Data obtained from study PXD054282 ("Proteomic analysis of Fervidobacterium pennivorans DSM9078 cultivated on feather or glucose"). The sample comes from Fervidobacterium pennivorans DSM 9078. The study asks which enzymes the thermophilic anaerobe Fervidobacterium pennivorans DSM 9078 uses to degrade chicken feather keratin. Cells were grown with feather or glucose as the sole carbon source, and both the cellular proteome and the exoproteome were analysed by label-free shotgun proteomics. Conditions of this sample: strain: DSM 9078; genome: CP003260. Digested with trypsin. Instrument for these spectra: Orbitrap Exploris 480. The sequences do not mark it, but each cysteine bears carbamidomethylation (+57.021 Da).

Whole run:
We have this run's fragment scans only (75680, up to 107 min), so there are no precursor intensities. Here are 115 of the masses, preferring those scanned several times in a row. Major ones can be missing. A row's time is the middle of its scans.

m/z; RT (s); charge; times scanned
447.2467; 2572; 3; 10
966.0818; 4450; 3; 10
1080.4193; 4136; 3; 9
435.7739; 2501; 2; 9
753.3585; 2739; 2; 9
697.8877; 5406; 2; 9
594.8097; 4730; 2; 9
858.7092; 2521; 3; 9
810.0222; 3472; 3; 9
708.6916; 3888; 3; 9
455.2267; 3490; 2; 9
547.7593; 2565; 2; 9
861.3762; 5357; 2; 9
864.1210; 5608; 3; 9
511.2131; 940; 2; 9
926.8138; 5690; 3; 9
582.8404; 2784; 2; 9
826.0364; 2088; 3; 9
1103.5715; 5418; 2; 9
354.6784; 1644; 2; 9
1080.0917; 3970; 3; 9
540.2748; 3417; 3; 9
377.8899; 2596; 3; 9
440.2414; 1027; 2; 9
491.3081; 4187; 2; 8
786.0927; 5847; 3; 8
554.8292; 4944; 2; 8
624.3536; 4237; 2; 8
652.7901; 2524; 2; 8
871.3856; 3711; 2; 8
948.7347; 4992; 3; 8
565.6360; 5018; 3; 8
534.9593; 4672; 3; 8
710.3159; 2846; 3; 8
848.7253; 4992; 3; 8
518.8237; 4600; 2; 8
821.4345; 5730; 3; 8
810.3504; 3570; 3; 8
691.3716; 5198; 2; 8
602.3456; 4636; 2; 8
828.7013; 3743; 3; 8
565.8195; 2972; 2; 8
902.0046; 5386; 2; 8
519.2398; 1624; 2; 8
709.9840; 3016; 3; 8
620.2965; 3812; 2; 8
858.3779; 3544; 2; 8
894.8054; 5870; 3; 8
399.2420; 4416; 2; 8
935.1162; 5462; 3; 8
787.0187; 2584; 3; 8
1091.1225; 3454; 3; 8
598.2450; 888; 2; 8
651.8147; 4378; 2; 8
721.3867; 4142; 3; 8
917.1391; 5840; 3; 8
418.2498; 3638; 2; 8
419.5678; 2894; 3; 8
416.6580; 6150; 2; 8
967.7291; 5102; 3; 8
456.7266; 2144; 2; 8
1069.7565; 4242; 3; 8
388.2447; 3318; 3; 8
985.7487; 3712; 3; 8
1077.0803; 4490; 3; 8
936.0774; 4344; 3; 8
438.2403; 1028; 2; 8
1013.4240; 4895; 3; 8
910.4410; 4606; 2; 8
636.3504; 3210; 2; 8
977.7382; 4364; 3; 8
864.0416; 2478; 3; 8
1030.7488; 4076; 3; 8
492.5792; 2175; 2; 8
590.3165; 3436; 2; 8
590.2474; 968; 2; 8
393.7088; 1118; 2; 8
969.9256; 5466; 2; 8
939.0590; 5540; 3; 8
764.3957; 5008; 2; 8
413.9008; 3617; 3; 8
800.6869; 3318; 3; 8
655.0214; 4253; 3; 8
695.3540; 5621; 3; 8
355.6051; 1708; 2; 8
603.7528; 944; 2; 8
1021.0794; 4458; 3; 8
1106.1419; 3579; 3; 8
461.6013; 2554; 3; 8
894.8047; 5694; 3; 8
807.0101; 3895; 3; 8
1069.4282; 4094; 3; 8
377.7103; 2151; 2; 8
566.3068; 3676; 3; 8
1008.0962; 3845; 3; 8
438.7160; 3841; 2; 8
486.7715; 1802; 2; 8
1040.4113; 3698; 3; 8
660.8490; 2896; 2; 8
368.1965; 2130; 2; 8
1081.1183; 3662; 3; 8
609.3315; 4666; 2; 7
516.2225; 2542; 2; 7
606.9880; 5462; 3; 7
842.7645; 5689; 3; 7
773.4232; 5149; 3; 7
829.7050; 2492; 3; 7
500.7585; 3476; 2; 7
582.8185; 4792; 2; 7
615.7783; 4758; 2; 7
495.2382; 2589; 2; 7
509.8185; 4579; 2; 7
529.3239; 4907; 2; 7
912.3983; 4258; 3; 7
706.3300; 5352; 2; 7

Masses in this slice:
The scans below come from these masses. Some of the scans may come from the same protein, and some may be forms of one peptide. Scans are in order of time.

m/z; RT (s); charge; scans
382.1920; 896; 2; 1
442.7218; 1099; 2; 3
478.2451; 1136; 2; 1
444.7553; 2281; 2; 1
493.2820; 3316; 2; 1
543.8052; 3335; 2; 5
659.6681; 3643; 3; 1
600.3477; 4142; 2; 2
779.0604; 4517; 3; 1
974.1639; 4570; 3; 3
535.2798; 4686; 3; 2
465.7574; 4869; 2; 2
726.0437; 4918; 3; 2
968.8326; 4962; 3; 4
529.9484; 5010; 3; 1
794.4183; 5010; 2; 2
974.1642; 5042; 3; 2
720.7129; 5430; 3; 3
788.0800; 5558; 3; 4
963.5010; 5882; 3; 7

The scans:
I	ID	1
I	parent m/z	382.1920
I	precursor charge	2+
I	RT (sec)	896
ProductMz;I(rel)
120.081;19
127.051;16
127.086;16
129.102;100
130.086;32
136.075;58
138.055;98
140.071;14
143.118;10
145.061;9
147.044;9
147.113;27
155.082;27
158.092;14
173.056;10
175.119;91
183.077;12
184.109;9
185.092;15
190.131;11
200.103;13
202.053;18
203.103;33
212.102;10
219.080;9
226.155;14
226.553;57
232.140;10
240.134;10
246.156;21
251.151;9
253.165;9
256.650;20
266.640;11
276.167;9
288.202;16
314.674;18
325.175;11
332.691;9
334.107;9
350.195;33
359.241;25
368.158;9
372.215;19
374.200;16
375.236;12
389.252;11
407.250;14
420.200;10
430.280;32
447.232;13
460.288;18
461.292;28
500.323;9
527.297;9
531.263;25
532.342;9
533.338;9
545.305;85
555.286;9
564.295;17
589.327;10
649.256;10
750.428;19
Peak annotations:
- y1+ +R, 175.119
- y2+ +A, 246.156
- y3+ +I, 359.241
- y4+ +A, 430.280
- y5+ +D, 545.305
- b2+ +AM[Oxidation], 219.080
- b3+ +D, 334.107
- y1-NH3+, 158.092
- y5-H2O+, 527.297
- b2-CH4SO+, 155.082
- precursor-CH4SO++, 350.195
Peptide call: AM[Oxidation]DAIAR [very high]
Source protein: ATP synthase subunit c (atpE, H9UB90)

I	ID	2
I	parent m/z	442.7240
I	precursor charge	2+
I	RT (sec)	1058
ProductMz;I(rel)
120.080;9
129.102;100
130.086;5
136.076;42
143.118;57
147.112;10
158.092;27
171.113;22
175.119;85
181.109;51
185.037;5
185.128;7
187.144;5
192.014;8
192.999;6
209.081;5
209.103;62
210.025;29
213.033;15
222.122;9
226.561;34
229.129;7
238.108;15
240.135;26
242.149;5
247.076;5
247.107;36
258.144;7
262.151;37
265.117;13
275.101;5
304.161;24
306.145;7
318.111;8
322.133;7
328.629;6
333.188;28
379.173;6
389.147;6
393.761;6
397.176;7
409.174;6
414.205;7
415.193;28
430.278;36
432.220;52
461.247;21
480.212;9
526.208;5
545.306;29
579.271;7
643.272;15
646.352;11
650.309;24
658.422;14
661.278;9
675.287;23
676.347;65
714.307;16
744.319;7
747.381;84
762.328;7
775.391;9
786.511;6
Relative to scan 1, this peptide measures about 121.06 Da heavier. Recurring here: that scan's y1+, y4+ and y5+.
Peak annotations:
- y1+ +R, 175.119
- y4+ +AIA, 430.278
- y5+ +D, 545.306
- y6+ +M, 676.347
- y7+ +A, 747.381
- b2+ +HA, 209.103
- b5+ +MDA, 526.208
- y1-NH3+, 158.092
- y2-NH3+, 229.129
- b3-H2O+, 322.133
- a2+, 181.109
- internal AMD, 318.111
- internal AMDA, 389.147
Peptide call: HAMDAIAR [very high]
Source protein: ATP synthase subunit c (atpE, H9UB90)

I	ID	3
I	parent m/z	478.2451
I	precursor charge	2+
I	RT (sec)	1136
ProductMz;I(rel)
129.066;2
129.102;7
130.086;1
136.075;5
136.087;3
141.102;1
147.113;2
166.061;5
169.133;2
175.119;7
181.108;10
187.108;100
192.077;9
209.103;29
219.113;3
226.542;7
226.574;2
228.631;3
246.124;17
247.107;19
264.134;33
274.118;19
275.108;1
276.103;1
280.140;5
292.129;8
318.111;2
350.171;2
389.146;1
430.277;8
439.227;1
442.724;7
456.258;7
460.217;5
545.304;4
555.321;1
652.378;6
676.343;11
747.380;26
Against scan 2, the neutral mass is about 71.04 Da heavier. Shared peaks include scan 2's y1+, y4+, y5+, y6+ and y7+. Moved by the same mass: scan 2's b2+ to 280.140 (b3+ here).
Peak annotations:
- y1+ +R, 175.119
- y4+ +AIA, 430.277
- y5+ +D, 545.304
- y6+ +M, 676.343
- y7+ +A, 747.380
- y8++ +H, 442.724
- b2+ +AH, 209.103
- b3+ +A, 280.140
- a2+, 181.108
- internal AMD, 318.111
- internal AMDA, 389.146
Peptide call: AHAMDAIAR [high]
Source protein: ATP synthase subunit c (atpE, H9UB90)

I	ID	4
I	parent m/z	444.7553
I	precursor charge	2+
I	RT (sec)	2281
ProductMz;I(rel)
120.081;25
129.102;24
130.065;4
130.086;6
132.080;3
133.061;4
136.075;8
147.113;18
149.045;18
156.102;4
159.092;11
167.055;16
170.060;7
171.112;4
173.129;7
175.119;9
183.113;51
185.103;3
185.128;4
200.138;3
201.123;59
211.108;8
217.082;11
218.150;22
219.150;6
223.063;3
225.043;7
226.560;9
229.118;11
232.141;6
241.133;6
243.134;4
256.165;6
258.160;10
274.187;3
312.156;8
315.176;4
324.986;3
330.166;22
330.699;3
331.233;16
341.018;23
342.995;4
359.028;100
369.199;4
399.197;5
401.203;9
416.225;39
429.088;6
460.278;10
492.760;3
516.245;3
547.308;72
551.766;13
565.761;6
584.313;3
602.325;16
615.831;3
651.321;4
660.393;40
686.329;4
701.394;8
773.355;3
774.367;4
Peak annotations:
- y1+ +K, 147.113
- y2+ +A, 218.150
- y3+ +L, 331.233
- y4+ +E, 460.278
- y5+ +S, 547.308
- y6+ +I, 660.393
- y6++, 330.699
- b2+ +EV, 229.118
- y1-H2O+, 129.102
- y1-NH3+, 130.086
- y2-H2O+, 200.138
- b2-H2O+, 211.108
- a2+, 201.123
- internal ISE-H2O, 312.156
- internal ISE, 330.166
- internal SELA, 401.203
Peptide call: EVISELAK [very high]
Source protein: ATP synthase subunit c (atpE, H9UB90)

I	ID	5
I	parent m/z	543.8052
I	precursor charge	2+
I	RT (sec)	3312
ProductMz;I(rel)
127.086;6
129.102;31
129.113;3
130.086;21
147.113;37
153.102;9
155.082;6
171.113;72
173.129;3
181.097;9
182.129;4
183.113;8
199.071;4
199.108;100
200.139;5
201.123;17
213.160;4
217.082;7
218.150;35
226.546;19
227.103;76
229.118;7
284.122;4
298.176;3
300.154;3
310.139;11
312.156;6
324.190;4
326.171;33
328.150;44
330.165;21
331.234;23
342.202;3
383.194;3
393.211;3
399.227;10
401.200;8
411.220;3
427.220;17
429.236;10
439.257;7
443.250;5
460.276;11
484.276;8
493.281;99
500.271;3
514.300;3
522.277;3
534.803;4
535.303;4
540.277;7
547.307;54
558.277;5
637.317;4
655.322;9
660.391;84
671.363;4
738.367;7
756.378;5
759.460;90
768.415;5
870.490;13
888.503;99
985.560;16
Relative to scan 4, the neutral mass is about 198.10 Da heavier. The peaks in common include that scan's y1+, y2+, y3+, y4+, y5+ and y6+. Moved by the same mass: scan 4's b2+ to 427.220 (b4+ here).
Peak annotations:
- y1+ +K, 147.113
- y2+ +A, 218.150
- y3+ +L, 331.234
- y4+ +E, 460.276
- y5+ +S, 547.307
- y6+ +I, 660.391
- y7+ +V, 759.460
- y8+ +E, 888.503
- y9+ +P, 985.560
- y9++, 493.281
- b2+ +TP, 199.108
- b3+ +E, 328.150
- b4+ +V, 427.220
- b7+ +ISE, 756.378
- y1-H2O+, 129.102
- y1-NH3+, 130.086
- y2-H2O+, 200.139
- y2-NH3+, 201.123
- y4-NH3+, 443.250
- y8-H2O+, 870.490
- y9-H2O++, 484.276
- b2-H2O+, 181.097
- b3-H2O+, 310.139
- b7-H2O+, 738.367
- a2+, 171.113
- a3+, 300.154
- a4+, 399.227
- precursor-H2O++, 534.803
- internal SE-H2O, 199.071
- internal VI, 213.160
- internal SE, 217.082
- internal PE, 227.103
- internal EV, 229.118
- internal ISE-H2O, 312.156
- internal EVI-H2O, 324.190
- internal PEV, 326.171
- internal ISE, 330.165
- internal EVI, 342.202
- internal SELA, 401.200
- internal EVIS, 429.236
- internal PEVI, 439.257
- precursor-H2O++ iso1, 535.303
Peptide call: TPEVISELAK [very high]
Source protein: ATP synthase subunit c (atpE, H9UB90)

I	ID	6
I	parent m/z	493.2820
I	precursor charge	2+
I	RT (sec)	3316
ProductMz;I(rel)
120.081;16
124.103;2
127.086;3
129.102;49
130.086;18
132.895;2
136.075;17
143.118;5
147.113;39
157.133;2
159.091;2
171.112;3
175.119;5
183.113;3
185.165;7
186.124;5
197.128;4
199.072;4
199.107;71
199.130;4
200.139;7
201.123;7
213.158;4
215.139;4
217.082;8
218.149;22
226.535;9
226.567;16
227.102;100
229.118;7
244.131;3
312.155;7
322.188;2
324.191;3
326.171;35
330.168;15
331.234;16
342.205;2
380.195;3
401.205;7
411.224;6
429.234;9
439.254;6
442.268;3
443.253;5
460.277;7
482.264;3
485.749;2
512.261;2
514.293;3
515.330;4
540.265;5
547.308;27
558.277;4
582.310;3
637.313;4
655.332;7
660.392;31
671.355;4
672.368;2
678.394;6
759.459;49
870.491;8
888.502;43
Compared with scan 4, the neutral mass is about 97.05 Da heavier. Shared peaks include that scan's y1+, y2+, y3+, y4+, y5+ and y6+. Moved by the same mass: that scan's b2+ to 326.171 (b3+ here).
Peak annotations:
- y1+ +K, 147.113
- y2+ +A, 218.149
- y3+ +L, 331.234
- y4+ +E, 460.277
- y5+ +S, 547.308
- y6+ +I, 660.392
- y7+ +V, 759.459
- y8+ +E, 888.502
- b2+ +PE, 227.102
- b3+ +V, 326.171
- b4+ +I, 439.254
- b6+ +SE, 655.332
- y1-H2O+, 129.102
- y1-NH3+, 130.086
- y2-H2O+, 200.139
- y2-NH3+, 201.123
- y4-H2O+, 442.268
- y4-NH3+, 443.253
- y6-NH3++, 322.188
- y8-H2O+, 870.491
- b6-H2O+, 637.313
- a2+, 199.107
- internal VI-CO, 185.165
- internal SE-H2O, 199.072
- internal VI, 213.158
- internal SE, 217.082
- internal EV, 229.118
- internal ISE-H2O, 312.155
- internal ISE, 330.168
- internal SELA, 401.205
- internal EVIS, 429.234
Peptide call: PEVISELAK [very high]
Source protein: ATP synthase subunit c (atpE, H9UB90)

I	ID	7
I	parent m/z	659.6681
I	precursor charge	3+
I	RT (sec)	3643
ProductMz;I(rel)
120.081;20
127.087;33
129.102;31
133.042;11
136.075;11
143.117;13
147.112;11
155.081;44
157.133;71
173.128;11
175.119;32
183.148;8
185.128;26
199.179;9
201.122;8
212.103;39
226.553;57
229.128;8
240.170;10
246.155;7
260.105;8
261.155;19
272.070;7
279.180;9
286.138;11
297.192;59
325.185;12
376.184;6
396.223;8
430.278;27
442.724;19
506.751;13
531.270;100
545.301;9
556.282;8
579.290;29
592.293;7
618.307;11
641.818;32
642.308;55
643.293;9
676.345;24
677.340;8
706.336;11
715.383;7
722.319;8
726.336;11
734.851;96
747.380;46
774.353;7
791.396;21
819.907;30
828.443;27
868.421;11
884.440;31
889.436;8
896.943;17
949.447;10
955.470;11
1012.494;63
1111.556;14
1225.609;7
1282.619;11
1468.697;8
Relative to scan 3, the neutral mass is about 1021.51 Da heavier. Shared peaks include that scan's y1+, y4+, y5+, y6+, y7+ and y8++.
Peak annotations:
- y1+ +R, 175.119
- y2+ +A, 246.155
- y4+ +AI, 430.278
- y5+ +D, 545.301
- y6+ +M, 676.345
- y7+ +A, 747.380
- y8+ +H, 884.440
- y8++, 442.724
- y9+ +A, 955.470
- y10+ +G, 1012.494
- y10++, 506.751
- y11+ +V, 1111.556
- y11++, 556.282
- y12+ +N, 1225.609
- y13+ +G, 1282.619
- y13++, 641.818
- y14++ +E, 706.336
- y15+ +G, 1468.697
- y15++, 734.851
- y16++ +I, 791.396
- y17++ +G, 819.907
- y18++ +P, 868.421
- y18+++, 579.290
- y19++ +G, 896.943
- b2+ +AI, 185.128
- b5+ +GPG, 396.223
- b17++, 774.353
- y2-NH3+, 229.128
- y15-NH3++, 726.336
- a2+, 157.133
- internal GP-CO, 127.087
- internal GP, 155.081
- internal GPG, 212.103
- internal IGPG, 325.185
Peptide call: AIGPGIGEGNVGAHAMDAIAR [very high]
Source protein: ATP synthase subunit c (atpE, H9UB90)

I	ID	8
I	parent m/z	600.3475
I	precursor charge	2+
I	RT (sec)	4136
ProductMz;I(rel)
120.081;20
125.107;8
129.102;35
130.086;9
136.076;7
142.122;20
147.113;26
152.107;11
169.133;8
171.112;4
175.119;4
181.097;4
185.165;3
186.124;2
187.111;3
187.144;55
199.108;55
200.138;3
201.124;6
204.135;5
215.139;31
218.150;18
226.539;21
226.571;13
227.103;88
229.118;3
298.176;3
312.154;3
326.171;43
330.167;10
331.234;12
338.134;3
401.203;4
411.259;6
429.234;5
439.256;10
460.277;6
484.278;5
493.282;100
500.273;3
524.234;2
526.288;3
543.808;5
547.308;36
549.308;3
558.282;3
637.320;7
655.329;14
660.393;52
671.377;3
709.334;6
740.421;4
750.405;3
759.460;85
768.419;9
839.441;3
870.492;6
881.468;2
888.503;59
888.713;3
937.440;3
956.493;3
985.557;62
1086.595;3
Relative to scan 5, the neutral mass is about 113.08 Da heavier. Shared peaks include scan 5's y3+, y4+, y5+, y6+, y7+, y8+, y9+ and y9++.
Peak annotations:
- y1+ +K, 147.113
- y2+ +A, 218.150
- y3+ +L, 331.234
- y4+ +E, 460.277
- y5+ +S, 547.308
- y6+ +I, 660.393
- y7+ +V, 759.460
- y8+ +E, 888.503
- y9+ +P, 985.557
- y9++, 493.282
- y10+ +T, 1086.595
- y10++, 543.808
- b2+ +LT, 215.139
- b7+, 740.421
- y1-H2O+, 129.102
- y1-NH3+, 130.086
- y2-H2O+, 200.138
- y2-NH3+, 201.124
- y8-H2O+, 870.492
- y9-H2O++, 484.278
- a2+, 187.144
- internal TP-CO, 171.112
- internal TP-H2O, 181.097
- internal TP, 199.108
- internal PE, 227.103
- internal EV, 229.118
- internal ISE-H2O, 312.154
- internal PEV, 326.171
- internal ISE, 330.167
- internal SELA, 401.203
- internal EVIS, 429.234
- internal PEVI, 439.256
- internal PEVIS, 526.288
- internal PEVISE, 655.329
Peptide call: LTPEVISELAK [very high]
Source protein: ATP synthase subunit c (atpE, H9UB90)

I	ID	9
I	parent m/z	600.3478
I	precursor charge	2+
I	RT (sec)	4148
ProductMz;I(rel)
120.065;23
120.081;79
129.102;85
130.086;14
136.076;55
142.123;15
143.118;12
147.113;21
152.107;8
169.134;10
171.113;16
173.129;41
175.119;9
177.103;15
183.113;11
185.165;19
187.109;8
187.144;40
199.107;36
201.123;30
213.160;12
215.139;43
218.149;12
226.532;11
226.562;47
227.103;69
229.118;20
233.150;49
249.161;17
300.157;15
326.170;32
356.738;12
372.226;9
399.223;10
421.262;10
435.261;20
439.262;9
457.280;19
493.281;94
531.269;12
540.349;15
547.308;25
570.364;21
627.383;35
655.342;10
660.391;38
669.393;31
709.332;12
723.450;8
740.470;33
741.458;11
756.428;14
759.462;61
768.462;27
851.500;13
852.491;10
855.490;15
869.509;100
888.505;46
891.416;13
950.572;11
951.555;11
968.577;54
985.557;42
The same precursor as scan 8 and at about the same time. Recurring here: scan 8's y1+, y2+, y5+, y6+, y7+, y8+, y9+ and y9++.
Peak annotations:
- y1+ +K, 147.113
- y2+ +A, 218.149
- y5+ +SEL, 547.308
- y6+ +I, 660.391
- y7+ +V, 759.462
- y8+ +E, 888.505
- y9+ +P, 985.557
- y9++, 493.281
- b2+ +LT, 215.139
- y1-H2O+, 129.102
- y1-NH3+, 130.086
- y2-NH3+, 201.123
- a2+, 187.144
- internal PEV, 326.170
Peptide call: LTPEVISELAK [very high]
Source protein: ATP synthase subunit c (atpE, H9UB90)

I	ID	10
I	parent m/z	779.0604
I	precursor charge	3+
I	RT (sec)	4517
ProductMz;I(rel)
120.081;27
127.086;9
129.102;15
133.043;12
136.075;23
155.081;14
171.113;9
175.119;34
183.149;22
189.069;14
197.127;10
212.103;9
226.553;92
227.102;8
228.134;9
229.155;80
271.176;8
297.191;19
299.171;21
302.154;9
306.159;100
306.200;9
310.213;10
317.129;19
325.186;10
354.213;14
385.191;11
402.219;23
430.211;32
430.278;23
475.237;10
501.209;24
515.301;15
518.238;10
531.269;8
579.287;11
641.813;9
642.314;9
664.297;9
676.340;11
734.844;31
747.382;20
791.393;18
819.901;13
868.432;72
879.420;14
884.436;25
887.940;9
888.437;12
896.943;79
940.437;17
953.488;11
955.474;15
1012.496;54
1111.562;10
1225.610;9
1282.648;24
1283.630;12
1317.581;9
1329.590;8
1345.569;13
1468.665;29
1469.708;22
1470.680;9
Against scan 7, the neutral mass is about 358.18 Da heavier. Shared peaks include that scan's y11+, y12+, y13++, y15++, y16++, y17++, y18++ and y19++.
Peak annotations:
- y1+ +R, 175.119
- y4+ +AIA, 430.278
- y6+ +MD, 676.340
- y7+ +A, 747.382
- y8+ +H, 884.436
- y9+ +A, 955.474
- y10+ +G, 1012.496
- y11+ +V, 1111.562
- y12+ +N, 1225.610
- y13+ +G, 1282.648
- y13++, 641.813
- y15++ +GE, 734.844
- y16++ +I, 791.393
- y17++ +G, 819.901
- y18++ +P, 868.432
- y19++ +G, 896.943
- y20++ +I, 953.488
- b2+ +MG, 189.069
- b3+ +I, 302.154
- b5+ +GA, 430.211
- y19-H2O++, 887.940
- y19-NH3++, 888.437
- a5+, 402.219
- internal GPG, 212.103
- internal GIG, 228.134
- internal GIGA, 299.171
- internal IGPG, 325.186
- y13++ iso1, 642.314
Peptide call: MGIGAIGPGIGEGNVGAHAMDAIAR [very high]
Source protein: ATP synthase subunit c (atpE, H9UB90)

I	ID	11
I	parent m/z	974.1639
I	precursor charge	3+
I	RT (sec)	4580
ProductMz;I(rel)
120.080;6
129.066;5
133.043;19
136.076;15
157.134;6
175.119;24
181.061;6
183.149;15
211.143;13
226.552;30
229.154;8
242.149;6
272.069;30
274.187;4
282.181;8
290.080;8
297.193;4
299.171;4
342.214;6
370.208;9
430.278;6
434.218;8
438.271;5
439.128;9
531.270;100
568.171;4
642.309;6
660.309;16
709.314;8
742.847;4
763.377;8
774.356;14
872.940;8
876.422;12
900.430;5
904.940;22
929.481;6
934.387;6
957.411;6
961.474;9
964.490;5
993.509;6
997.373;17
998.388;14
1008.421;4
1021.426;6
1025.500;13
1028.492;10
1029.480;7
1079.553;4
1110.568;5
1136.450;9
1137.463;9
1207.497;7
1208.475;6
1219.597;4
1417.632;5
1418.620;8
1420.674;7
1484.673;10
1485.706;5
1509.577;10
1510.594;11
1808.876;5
Peak annotations:
- y1+ +R, 175.119
- y4+ +AIA, 430.278
- y7+ +AM[Oxidation]D, 763.377
- y8+ +H, 900.430
- y10+ +GA, 1028.492
- y15+, 1484.673
- y15++, 742.847
- y18++ +PGI, 876.422
- y19+ +G, 1808.876
- y19++, 904.940
- y20++ +I, 961.474
- y22++ +GA, 1025.500
- y24++ +GI, 1110.568
- y26++ +AM[Oxidation], 1219.597
- b3+ +AIG, 242.149
- b5+ +AG, 370.208
- b25++, 1079.553
- y3-NH3+, 342.214
- y10-CH4SO+, 964.490
- y19-CH4SO++, 872.940
- y20-CH4SO++, 929.481
- y22-CH4SO++, 993.509
- a2+, 157.134
- internal IGAG, 299.171
Peptide call: AIGAGLAM[Oxidation]GIGAIGPGIGEGNVGAHAM[Oxidation]DAIAR [high]
Source protein: ATP synthase subunit c (atpE, H9UB90)

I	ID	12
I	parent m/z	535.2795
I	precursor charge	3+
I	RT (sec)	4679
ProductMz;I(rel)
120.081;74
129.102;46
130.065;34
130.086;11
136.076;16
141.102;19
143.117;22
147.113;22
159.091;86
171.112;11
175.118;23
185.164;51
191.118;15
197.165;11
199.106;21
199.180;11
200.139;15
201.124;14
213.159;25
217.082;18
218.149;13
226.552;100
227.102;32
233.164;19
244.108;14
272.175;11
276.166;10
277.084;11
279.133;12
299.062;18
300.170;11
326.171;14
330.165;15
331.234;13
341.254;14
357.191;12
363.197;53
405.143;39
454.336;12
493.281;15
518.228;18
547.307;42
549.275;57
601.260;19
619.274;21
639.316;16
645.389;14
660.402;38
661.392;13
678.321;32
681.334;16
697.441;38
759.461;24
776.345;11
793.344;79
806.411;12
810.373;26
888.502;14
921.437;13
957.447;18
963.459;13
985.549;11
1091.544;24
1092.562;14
Relative to scan 9, this peptide measures about 404.14 Da heavier. Shared peaks include that scan's y1+, y2+, y5+, y7+, y8+, y9+ and y9++. Moved by the same mass: scan 9's b2+ to 619.274 (b5+ here).
Peak annotations:
- y1+ +K, 147.113
- y2+ +A, 218.149
- y3+ +L, 331.234
- y5+ +SE, 547.307
- y7+ +VI, 759.461
- y8+ +E, 888.502
- y9+ +P, 985.549
- y9++, 493.281
- b2+ +M[Oxidation]E, 277.084
- b3+ +Q, 405.143
- b4+ +L, 518.228
- b5+ +T, 619.274
- y1-H2O+, 129.102
- y1-NH3+, 130.086
- y2-H2O+, 200.139
- y2-NH3+, 201.124
- b5-H2O+, 601.260
- internal PEV, 326.171
- internal ISE, 330.165
Peptide call: M[Oxidation]EQLTPEVISELAK [very high]
Source protein: ATP synthase subunit c (atpE, H9UB90)
Probable co-eluting peptide: KVIIWGIDEWSTR, 3+, precursor 534.96. Ions: y1+ 175.118, y2+ 276.166, b3+ 341.254, y3+ 363.197, b4+ 454.336, y4+ 549.275, y5+ 678.321, b6+ 697.441, y6+ 793.344

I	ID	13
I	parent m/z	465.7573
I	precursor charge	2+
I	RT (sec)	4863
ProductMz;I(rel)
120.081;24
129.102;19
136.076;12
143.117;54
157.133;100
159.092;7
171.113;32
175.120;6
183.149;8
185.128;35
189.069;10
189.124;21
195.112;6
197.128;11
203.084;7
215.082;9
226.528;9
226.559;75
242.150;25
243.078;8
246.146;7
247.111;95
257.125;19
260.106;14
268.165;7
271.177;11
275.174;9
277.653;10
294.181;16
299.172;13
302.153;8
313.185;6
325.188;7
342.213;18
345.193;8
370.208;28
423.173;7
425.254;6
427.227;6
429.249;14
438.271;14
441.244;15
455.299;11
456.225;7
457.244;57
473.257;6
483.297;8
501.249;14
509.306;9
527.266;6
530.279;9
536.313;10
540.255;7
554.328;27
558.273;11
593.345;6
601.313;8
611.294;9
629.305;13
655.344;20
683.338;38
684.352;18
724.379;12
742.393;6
Peak annotations:
- y2+ +IG, 189.124
- y3+ +G, 246.146
- b2+ +AI, 185.128
- b3+ +G, 242.150
- b4+ +A, 313.185
- b5+ +G, 370.208
- b6+ +L, 483.297
- b7+ +A, 554.328
- b9+ +MG, 742.393
- y2-H2O+, 171.113
- b7-H2O+, 536.313
- b9-H2O+, 724.379
- a2+, 157.133
- a5+, 342.213
- a6+, 455.299
- precursor-NH3++, 457.244
- internal AMG, 260.106
- internal IGAG, 299.172
- internal MGI, 302.153
Peptide call: AIGAGLAMGIG [very high]
Source protein: ATP synthase subunit c (atpE, H9UB90)

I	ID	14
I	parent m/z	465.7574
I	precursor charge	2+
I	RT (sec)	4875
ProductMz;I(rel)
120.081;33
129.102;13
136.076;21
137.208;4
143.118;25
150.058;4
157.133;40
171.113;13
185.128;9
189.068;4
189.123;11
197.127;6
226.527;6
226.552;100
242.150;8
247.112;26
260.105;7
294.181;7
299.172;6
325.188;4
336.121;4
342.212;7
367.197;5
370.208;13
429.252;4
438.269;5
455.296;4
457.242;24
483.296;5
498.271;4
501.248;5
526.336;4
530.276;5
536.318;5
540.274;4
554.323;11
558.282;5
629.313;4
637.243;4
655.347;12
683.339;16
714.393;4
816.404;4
Same precursor as scan 13 and at about the same time. The peaks in common include that scan's b2+, b3+, b5+, b6+ and y2+.
Peak annotations:
- y2+ +IG, 189.123
- b2+ +AI, 185.128
- b3+ +G, 242.150
- b5+ +AG, 370.208
- b6+ +L, 483.296
- y2-H2O+, 171.113
- b7-H2O+, 536.318
- a2+, 157.133
- a5+, 342.212
- a6+, 455.296
- precursor-NH3++, 457.242
- internal AMG, 260.105
- internal IGAG, 299.172
Peptide call: AIGAGLAMGIG [high]
Source protein: ATP synthase subunit c (atpE, H9UB90)

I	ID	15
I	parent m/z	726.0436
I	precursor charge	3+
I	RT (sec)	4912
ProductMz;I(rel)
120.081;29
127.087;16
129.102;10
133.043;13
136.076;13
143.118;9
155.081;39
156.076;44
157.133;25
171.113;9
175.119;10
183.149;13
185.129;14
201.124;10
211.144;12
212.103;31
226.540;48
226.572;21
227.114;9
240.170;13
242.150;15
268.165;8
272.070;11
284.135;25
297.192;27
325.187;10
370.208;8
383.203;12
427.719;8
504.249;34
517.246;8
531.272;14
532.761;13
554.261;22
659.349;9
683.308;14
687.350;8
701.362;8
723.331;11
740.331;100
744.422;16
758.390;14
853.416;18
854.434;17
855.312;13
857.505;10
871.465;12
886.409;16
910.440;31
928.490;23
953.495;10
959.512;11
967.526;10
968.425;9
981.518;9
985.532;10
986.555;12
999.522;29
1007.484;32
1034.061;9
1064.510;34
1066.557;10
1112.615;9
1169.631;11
Compared with scan 11, this peptide measures about 744.36 Da lighter. The peaks in common include that scan's b3+ and b5+. Shifted by that mass, divided by the ion's charge: that scan's y10+ to 284.135 (y3+ here), y18++ to 504.249 (y11++ here), y19+ to 1064.510 (y12+ here), y19++ to 532.761 (y12++ here).
Peak annotations:
- y1+ +H, 156.076
- y2+ +A, 227.114
- y3+ +G, 284.135
- y4+ +V, 383.203
- y6+ +GN, 554.261
- y7+ +E, 683.308
- y8+ +G, 740.331
- y9+ +I, 853.416
- y10+ +G, 910.440
- y11+ +P, 1007.484
- y11++, 504.249
- y12+ +G, 1064.510
- y12++, 532.761
- b2+ +AI, 185.129
- b3+ +G, 242.150
- b5+ +AG, 370.208
- b8+ +LAM[Oxidation], 701.362
- b9+ +G, 758.390
- b10+ +I, 871.465
- b11+ +G, 928.490
- b12+ +A, 999.522
- b13+ +I, 1112.615
- b14+ +G, 1169.631
- b12-H2O+, 981.518
- a2+, 157.133
- internal GP-CO, 127.087
- internal IG-CO, 143.118
- internal GP, 155.081
- internal IG, 171.113
- internal GPG, 212.103
- internal IGP, 268.165
- internal IGPG, 325.187
Peptide call: AIGAGLAM[Oxidation]GIGAIGPGIGEGNVGAH [very high]
Source protein: ATP synthase subunit c (atpE, H9UB90)

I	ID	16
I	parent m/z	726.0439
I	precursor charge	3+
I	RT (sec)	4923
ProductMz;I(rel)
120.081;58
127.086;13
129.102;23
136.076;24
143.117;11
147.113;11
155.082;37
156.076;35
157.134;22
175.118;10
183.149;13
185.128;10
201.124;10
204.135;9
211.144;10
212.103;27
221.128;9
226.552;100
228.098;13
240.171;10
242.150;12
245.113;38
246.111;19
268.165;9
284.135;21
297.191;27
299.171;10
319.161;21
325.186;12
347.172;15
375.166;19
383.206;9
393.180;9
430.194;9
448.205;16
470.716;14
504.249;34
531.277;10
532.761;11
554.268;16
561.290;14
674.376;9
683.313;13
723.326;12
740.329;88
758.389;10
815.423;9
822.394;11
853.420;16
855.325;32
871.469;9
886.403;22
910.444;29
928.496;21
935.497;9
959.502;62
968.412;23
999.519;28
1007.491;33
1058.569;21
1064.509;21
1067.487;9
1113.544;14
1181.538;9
The same precursor as scan 15 and at about the same time. Shared peaks include that scan's y7+, y8+, y9+, y10+, y11+, y11++, y12+ and y12++.
Peak annotations:
- y1+ +H, 156.076
- y3+ +GA, 284.135
- y4+ +V, 383.206
- y6+ +GN, 554.268
- y7+ +E, 683.313
- y8+ +G, 740.329
- y9+ +I, 853.420
- y10+ +G, 910.444
- y11+ +P, 1007.491
- y11++, 504.249
- y12+ +G, 1064.509
- y12++, 532.761
- b2+ +AI, 185.128
- b3+ +G, 242.150
- b9+, 758.389
- b10+ +I, 871.469
- b11+ +G, 928.496
- b12+ +A, 999.519
- a2+, 157.134
- internal GPG, 212.103
- internal IGP, 268.165
- internal IGAG, 299.171
- internal IGPG, 325.186
Peptide call: AIGAGLAM[Oxidation]GIGAIGPGIGEGNVGAH [very high]
Source protein: ATP synthase subunit c (atpE, H9UB90)

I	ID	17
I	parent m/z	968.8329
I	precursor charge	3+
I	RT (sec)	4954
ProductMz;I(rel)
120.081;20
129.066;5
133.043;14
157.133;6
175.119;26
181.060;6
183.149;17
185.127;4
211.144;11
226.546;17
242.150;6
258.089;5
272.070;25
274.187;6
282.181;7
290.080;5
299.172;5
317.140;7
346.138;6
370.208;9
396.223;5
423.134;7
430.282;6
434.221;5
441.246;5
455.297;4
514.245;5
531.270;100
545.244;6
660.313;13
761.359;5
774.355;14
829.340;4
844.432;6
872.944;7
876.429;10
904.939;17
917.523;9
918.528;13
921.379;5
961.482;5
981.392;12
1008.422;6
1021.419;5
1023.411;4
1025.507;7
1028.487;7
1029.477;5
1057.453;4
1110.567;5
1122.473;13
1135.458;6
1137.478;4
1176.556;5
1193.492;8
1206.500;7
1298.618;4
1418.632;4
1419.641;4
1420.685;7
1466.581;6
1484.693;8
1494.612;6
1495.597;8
Relative to scan 11, this peptide measures about 15.99 Da lighter. The peaks in common include scan 11's y4+, y10+, y15+, y18++, y19++, y20++, y22++ and y24++.
Peak annotations:
- y1+ +R, 175.119
- y4+ +AIA, 430.282
- y10+, 1028.487
- y13+ +GNV, 1298.618
- y15+ +GE, 1484.693
- y18++ +PGI, 876.429
- y19++ +G, 904.939
- y20++ +I, 961.482
- y22++ +GA, 1025.507
- y24++ +GI, 1110.567
- b2+ +AI, 185.127
- b3+ +G, 242.150
- b5+ +AG, 370.208
- y15-CH4SO+, 1420.685
- y18-CH4SO++, 844.432
- y19-CH4SO++, 872.944
- a2+, 157.133
Peptide call: AIGAGLAMGIGAIGPGIGEGNVGAHAM[Oxidation]DAIAR [high]
Source protein: ATP synthase subunit c (atpE, H9UB90)

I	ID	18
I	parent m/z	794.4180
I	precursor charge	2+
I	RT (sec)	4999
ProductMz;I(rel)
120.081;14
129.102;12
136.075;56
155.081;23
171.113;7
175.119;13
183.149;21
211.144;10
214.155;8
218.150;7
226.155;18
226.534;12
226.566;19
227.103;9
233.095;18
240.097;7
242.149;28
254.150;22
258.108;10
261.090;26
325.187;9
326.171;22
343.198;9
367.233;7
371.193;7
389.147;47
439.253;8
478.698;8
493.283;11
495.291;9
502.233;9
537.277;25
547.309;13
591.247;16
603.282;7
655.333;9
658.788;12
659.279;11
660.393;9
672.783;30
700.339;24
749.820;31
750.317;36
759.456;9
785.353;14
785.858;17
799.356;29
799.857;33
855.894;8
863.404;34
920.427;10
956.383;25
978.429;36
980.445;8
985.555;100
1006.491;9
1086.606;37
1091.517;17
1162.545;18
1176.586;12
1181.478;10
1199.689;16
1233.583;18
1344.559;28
Relative to scan 12, the neutral mass is about 16.00 Da lighter. Shared peaks include that scan's y2+, y5+, y7+, y9+ and y9++. Moved by the same mass: that scan's b2+ to 261.090, b3+ to 389.147, b4+ to 502.233, b5+ to 603.282.
Peak annotations:
- y2+ +AK, 218.150
- y5+ +SEL, 547.309
- y6+ +I, 660.393
- y7+ +V, 759.456
- y9+ +PE, 985.555
- y9++, 493.283
- y10+ +T, 1086.606
- y11+ +L, 1199.689
- b2+ +ME, 261.090
- b3+ +Q, 389.147
- b4+ +L, 502.233
- b5+ +T, 603.282
- b6+ +P, 700.339
- y1-H2O+, 129.102
- a2+, 233.095
- internal QLT-H2O, 325.187
- internal PEV, 326.171
- internal QLT, 343.198
- internal EQL, 371.193
- internal PEVI, 439.253
- internal PEVISE, 655.333
Peptide call: MEQLTPEVISELAK [very high]
Source protein: ATP synthase subunit c (atpE, H9UB90)

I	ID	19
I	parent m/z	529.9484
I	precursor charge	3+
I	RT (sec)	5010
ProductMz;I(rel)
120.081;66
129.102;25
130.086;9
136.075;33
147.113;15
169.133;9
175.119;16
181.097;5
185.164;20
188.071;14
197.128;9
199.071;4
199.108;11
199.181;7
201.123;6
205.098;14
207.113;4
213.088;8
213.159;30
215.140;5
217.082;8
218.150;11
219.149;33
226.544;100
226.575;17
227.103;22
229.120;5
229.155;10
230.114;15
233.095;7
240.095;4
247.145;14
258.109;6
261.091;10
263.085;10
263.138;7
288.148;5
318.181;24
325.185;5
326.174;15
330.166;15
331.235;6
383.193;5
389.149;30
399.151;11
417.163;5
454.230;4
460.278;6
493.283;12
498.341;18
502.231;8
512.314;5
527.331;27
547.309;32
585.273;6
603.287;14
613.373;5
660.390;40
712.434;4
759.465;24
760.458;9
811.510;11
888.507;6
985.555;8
Same neutral mass as scan 18, at another charge and at about the same time. Recurring here: scan 18's b4+, b5+, y2+, y5+, y6+, y7+, y9+ and y9++.
Peak annotations:
- y1+ +K, 147.113
- y2+ +A, 218.150
- y3+ +L, 331.235
- y4+ +E, 460.278
- y5+ +S, 547.309
- y6+ +I, 660.390
- y7+ +V, 759.465
- y8+ +E, 888.507
- y9+ +P, 985.555
- y9++, 493.283
- b2+ +ME, 261.091
- b3+ +Q, 389.149
- b4+ +L, 502.231
- b5+ +T, 603.287
- y1-H2O+, 129.102
- y1-NH3+, 130.086
- y2-NH3+, 201.123
- b5-H2O+, 585.273
- a2+, 233.095
- internal PEV, 326.174
- internal ISE, 330.166
Peptide call: MEQLTPEVISELAK [very high]
Source protein: ATP synthase subunit c (atpE, H9UB90)

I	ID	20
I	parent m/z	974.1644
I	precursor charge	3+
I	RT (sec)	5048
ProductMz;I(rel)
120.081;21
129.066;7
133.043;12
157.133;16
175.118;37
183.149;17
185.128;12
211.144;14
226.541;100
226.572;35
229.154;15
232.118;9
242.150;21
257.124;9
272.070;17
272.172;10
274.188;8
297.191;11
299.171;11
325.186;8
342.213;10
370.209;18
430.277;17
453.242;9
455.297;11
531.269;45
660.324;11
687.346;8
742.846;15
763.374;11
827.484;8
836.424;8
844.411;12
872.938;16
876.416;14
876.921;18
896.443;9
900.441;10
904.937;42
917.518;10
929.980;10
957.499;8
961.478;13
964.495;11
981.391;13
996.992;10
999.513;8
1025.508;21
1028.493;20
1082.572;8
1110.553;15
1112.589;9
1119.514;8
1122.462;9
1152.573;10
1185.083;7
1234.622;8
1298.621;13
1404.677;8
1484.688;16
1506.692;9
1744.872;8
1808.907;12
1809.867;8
The same precursor as scan 11, but 8 min later. Shared peaks include that scan's y10+, y15+, y15++, y18++, y19++, y20++, y22++ and y24++.
Peak annotations:
- y1+ +R, 175.118
- y4+ +AIA, 430.277
- y7+ +AM[Oxidation]D, 763.374
- y8+ +H, 900.441
- y10+ +GA, 1028.493
- y13+ +GNV, 1298.621
- y15+ +GE, 1484.688
- y15++, 742.846
- y18++ +PGI, 876.416
- y19++ +G, 904.937
- y20++ +I, 961.478
- y21++ +A, 996.992
- y22++ +G, 1025.508
- y24++ +GI, 1110.553
- b2+ +AI, 185.128
- b3+ +G, 242.150
- b5+ +AG, 370.209
- y3-NH3+, 342.213
- y10-CH4SO+, 964.495
- y13-CH4SO+, 1234.622
- y19-CH4SO+, 1744.872
- y19-CH4SO++, 872.938
- a2+, 157.133
- internal IGAG, 299.171
- internal IGPG, 325.186
- y18++ iso1, 876.921
Peptide call: AIGAGLAM[Oxidation]GIGAIGPGIGEGNVGAHAM[Oxidation]DAIAR [very high]
Source protein: ATP synthase subunit c (atpE, H9UB90)

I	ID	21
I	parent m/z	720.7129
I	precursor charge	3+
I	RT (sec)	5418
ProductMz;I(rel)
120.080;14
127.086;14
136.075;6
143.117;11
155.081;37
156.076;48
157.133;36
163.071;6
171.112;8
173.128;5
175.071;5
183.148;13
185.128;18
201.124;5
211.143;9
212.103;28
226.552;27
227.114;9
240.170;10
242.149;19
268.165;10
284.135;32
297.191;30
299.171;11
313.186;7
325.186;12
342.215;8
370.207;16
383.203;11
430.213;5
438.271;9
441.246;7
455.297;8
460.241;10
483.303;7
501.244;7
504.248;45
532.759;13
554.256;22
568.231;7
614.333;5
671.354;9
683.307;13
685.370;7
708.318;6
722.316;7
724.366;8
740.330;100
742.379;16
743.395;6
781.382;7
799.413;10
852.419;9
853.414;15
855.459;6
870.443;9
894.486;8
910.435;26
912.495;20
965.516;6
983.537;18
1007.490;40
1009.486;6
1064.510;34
Against scan 15, the neutral mass is about 15.99 Da lighter. Recurring here: that scan's y7+, y8+, y9+, y10+, y11+, y11++, y12+ and y12++. Moved by the same mass: scan 15's b8+ to 685.370, b11+ to 912.495, b12+ to 983.537.
Peak annotations:
- y1+ +H, 156.076
- y2+ +A, 227.114
- y3+ +G, 284.135
- y4+ +V, 383.203
- y7+ +EGN, 683.307
- y8+ +G, 740.330
- y9+ +I, 853.414
- y10+ +G, 910.435
- y11+ +P, 1007.490
- y11++, 504.248
- y12+ +G, 1064.510
- y12++, 532.759
- b2+ +AI, 185.128
- b3+ +G, 242.149
- b4+ +A, 313.186
- b5+ +G, 370.207
- b8+ +LAM, 685.370
- b11+ +GIG, 912.495
- b12+ +A, 983.537
- y8-H2O+, 722.316
- b11-H2O+, 894.486
- b12-H2O+, 965.516
- a2+, 157.133
- a5+, 342.215
- internal GP-CO, 127.086
- internal IG-CO, 143.117
- internal GP, 155.081
- internal IG, 171.112
- internal GPG, 212.103
- internal IGP, 268.165
- internal IGAG, 299.171
- internal IGPG, 325.186
Peptide call: AIGAGLAMGIGAIGPGIGEGNVGAH [very high]
Source protein: ATP synthase subunit c (atpE, H9UB90)

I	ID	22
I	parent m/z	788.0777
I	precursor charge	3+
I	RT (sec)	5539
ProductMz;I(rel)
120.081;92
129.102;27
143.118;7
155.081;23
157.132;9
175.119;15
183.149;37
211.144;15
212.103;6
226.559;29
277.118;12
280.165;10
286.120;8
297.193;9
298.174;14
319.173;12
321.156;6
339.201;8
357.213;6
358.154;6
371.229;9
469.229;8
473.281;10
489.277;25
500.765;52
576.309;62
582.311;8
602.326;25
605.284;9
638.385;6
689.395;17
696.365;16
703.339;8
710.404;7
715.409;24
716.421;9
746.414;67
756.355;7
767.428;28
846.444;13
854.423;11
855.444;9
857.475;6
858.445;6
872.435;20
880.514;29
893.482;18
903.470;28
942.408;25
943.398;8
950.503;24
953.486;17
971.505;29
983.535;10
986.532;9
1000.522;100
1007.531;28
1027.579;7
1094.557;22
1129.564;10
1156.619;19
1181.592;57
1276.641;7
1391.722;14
Against scan 21, this peptide measures about 202.09 Da heavier. The peaks in common include scan 21's b12+. Moved by the same mass, divided by the ion's charge: scan 21's y8+ to 942.408 (y10+ here), y11++ to 605.284 (y13++ here).
Peak annotations:
- y3+ +HAM, 358.154
- y10+, 942.408
- y13++ +PGI, 605.284
- b12+, 983.535
- a2+, 157.132
Peptide call: AIGAGLAMGIGAIGPGIGEGNVGAHAM [low]
Source protein: ATP synthase subunit c (atpE, H9UB90), if the peptide is right

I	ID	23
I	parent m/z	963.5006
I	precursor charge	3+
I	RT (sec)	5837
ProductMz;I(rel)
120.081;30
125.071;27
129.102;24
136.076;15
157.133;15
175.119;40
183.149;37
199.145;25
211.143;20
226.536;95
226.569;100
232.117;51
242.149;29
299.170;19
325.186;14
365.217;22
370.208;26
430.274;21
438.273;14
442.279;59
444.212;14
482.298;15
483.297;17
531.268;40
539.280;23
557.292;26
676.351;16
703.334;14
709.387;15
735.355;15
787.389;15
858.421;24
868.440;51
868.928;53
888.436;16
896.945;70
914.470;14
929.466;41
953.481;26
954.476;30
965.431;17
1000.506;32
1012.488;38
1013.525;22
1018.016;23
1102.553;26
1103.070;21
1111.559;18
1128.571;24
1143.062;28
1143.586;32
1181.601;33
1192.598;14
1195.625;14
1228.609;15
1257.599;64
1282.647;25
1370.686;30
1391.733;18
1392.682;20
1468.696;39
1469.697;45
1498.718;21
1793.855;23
Relative to scan 17, the neutral mass is about 16.00 Da lighter. Recurring here: scan 17's b3+, b5+, y1+ and y4+. Shifted by that mass, divided by the ion's charge: scan 17's y10+ to 1012.488, y13+ to 1282.647, y15+ to 1468.696, y18++ to 868.440, y19++ to 896.945.
Peak annotations:
- y1+ +R, 175.119
- y4+ +AIA, 430.274
- y6+ +MD, 676.351
- y10+, 1012.488
- y11+ +V, 1111.559
- y13+ +GN, 1282.647
- y15+ +GE, 1468.696
- y18++ +PGI, 868.440
- y19++ +G, 896.945
- y20++ +I, 953.481
- y24++, 1102.553
- b3+ +AIG, 242.149
- b5+ +AG, 370.208
- b6+ +L, 483.297
- y19-NH3++, 888.436
- a2+, 157.133
- internal IGAG, 299.170
- internal IGPG, 325.186
- y15+ iso1, 1469.697
Peptide call: AIGAGLAMGIGAIGPGIGEGNVGAHAMDAIAR [high]
Source protein: ATP synthase subunit c (atpE, H9UB90)

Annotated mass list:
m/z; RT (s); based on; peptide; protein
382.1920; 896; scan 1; AM[Oxidation]DAIAR; atpE
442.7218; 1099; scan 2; HAMDAIAR; atpE
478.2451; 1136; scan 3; AHAMDAIAR; atpE
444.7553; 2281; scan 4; EVISELAK; atpE
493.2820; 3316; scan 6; PEVISELAK; atpE
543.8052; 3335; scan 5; TPEVISELAK; atpE
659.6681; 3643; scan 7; AIGPGIGEGNVGAHAMDAIAR; atpE
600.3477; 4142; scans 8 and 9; LTPEVISELAK; atpE
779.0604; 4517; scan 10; MGIGAIGPGIGEGNVGAHAMDAIAR; atpE
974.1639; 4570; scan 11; AIGAGLAM[Oxidation]GIGAIGPGIGEGNVGAHAM[Oxidation]DAIAR; atpE
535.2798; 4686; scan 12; M[Oxidation]EQLTPEVISELAK; atpE
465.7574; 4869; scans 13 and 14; AIGAGLAMGIG; atpE
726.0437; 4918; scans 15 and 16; AIGAGLAM[Oxidation]GIGAIGPGIGEGNVGAH; atpE
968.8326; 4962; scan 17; AIGAGLAMGIGAIGPGIGEGNVGAHAM[Oxidation]DAIAR; atpE
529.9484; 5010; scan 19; MEQLTPEVISELAK; atpE
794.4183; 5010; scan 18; MEQLTPEVISELAK; atpE
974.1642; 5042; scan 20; AIGAGLAM[Oxidation]GIGAIGPGIGEGNVGAHAM[Oxidation]DAIAR; atpE
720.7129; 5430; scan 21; AIGAGLAMGIGAIGPGIGEGNVGAH; atpE
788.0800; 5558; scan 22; AIGAGLAMGIGAIGPGIGEGNVGAHAM (uncertain); atpE, if the peptide is right
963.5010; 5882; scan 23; AIGAGLAMGIGAIGPGIGEGNVGAHAMDAIAR; atpE

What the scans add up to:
- Scans 1, 2, 3, 4, 5, 6, 7, 8, 9, 10, 11, 12, 13, 14, 15, 16, 17, 18, 19, 20, 21 and 23: 13 peptides of ATP synthase subunit c (atpE, H9UB90). These scans cover residues 1-14 and 22-53 of its 90 residues. Scan 22 may belong here too.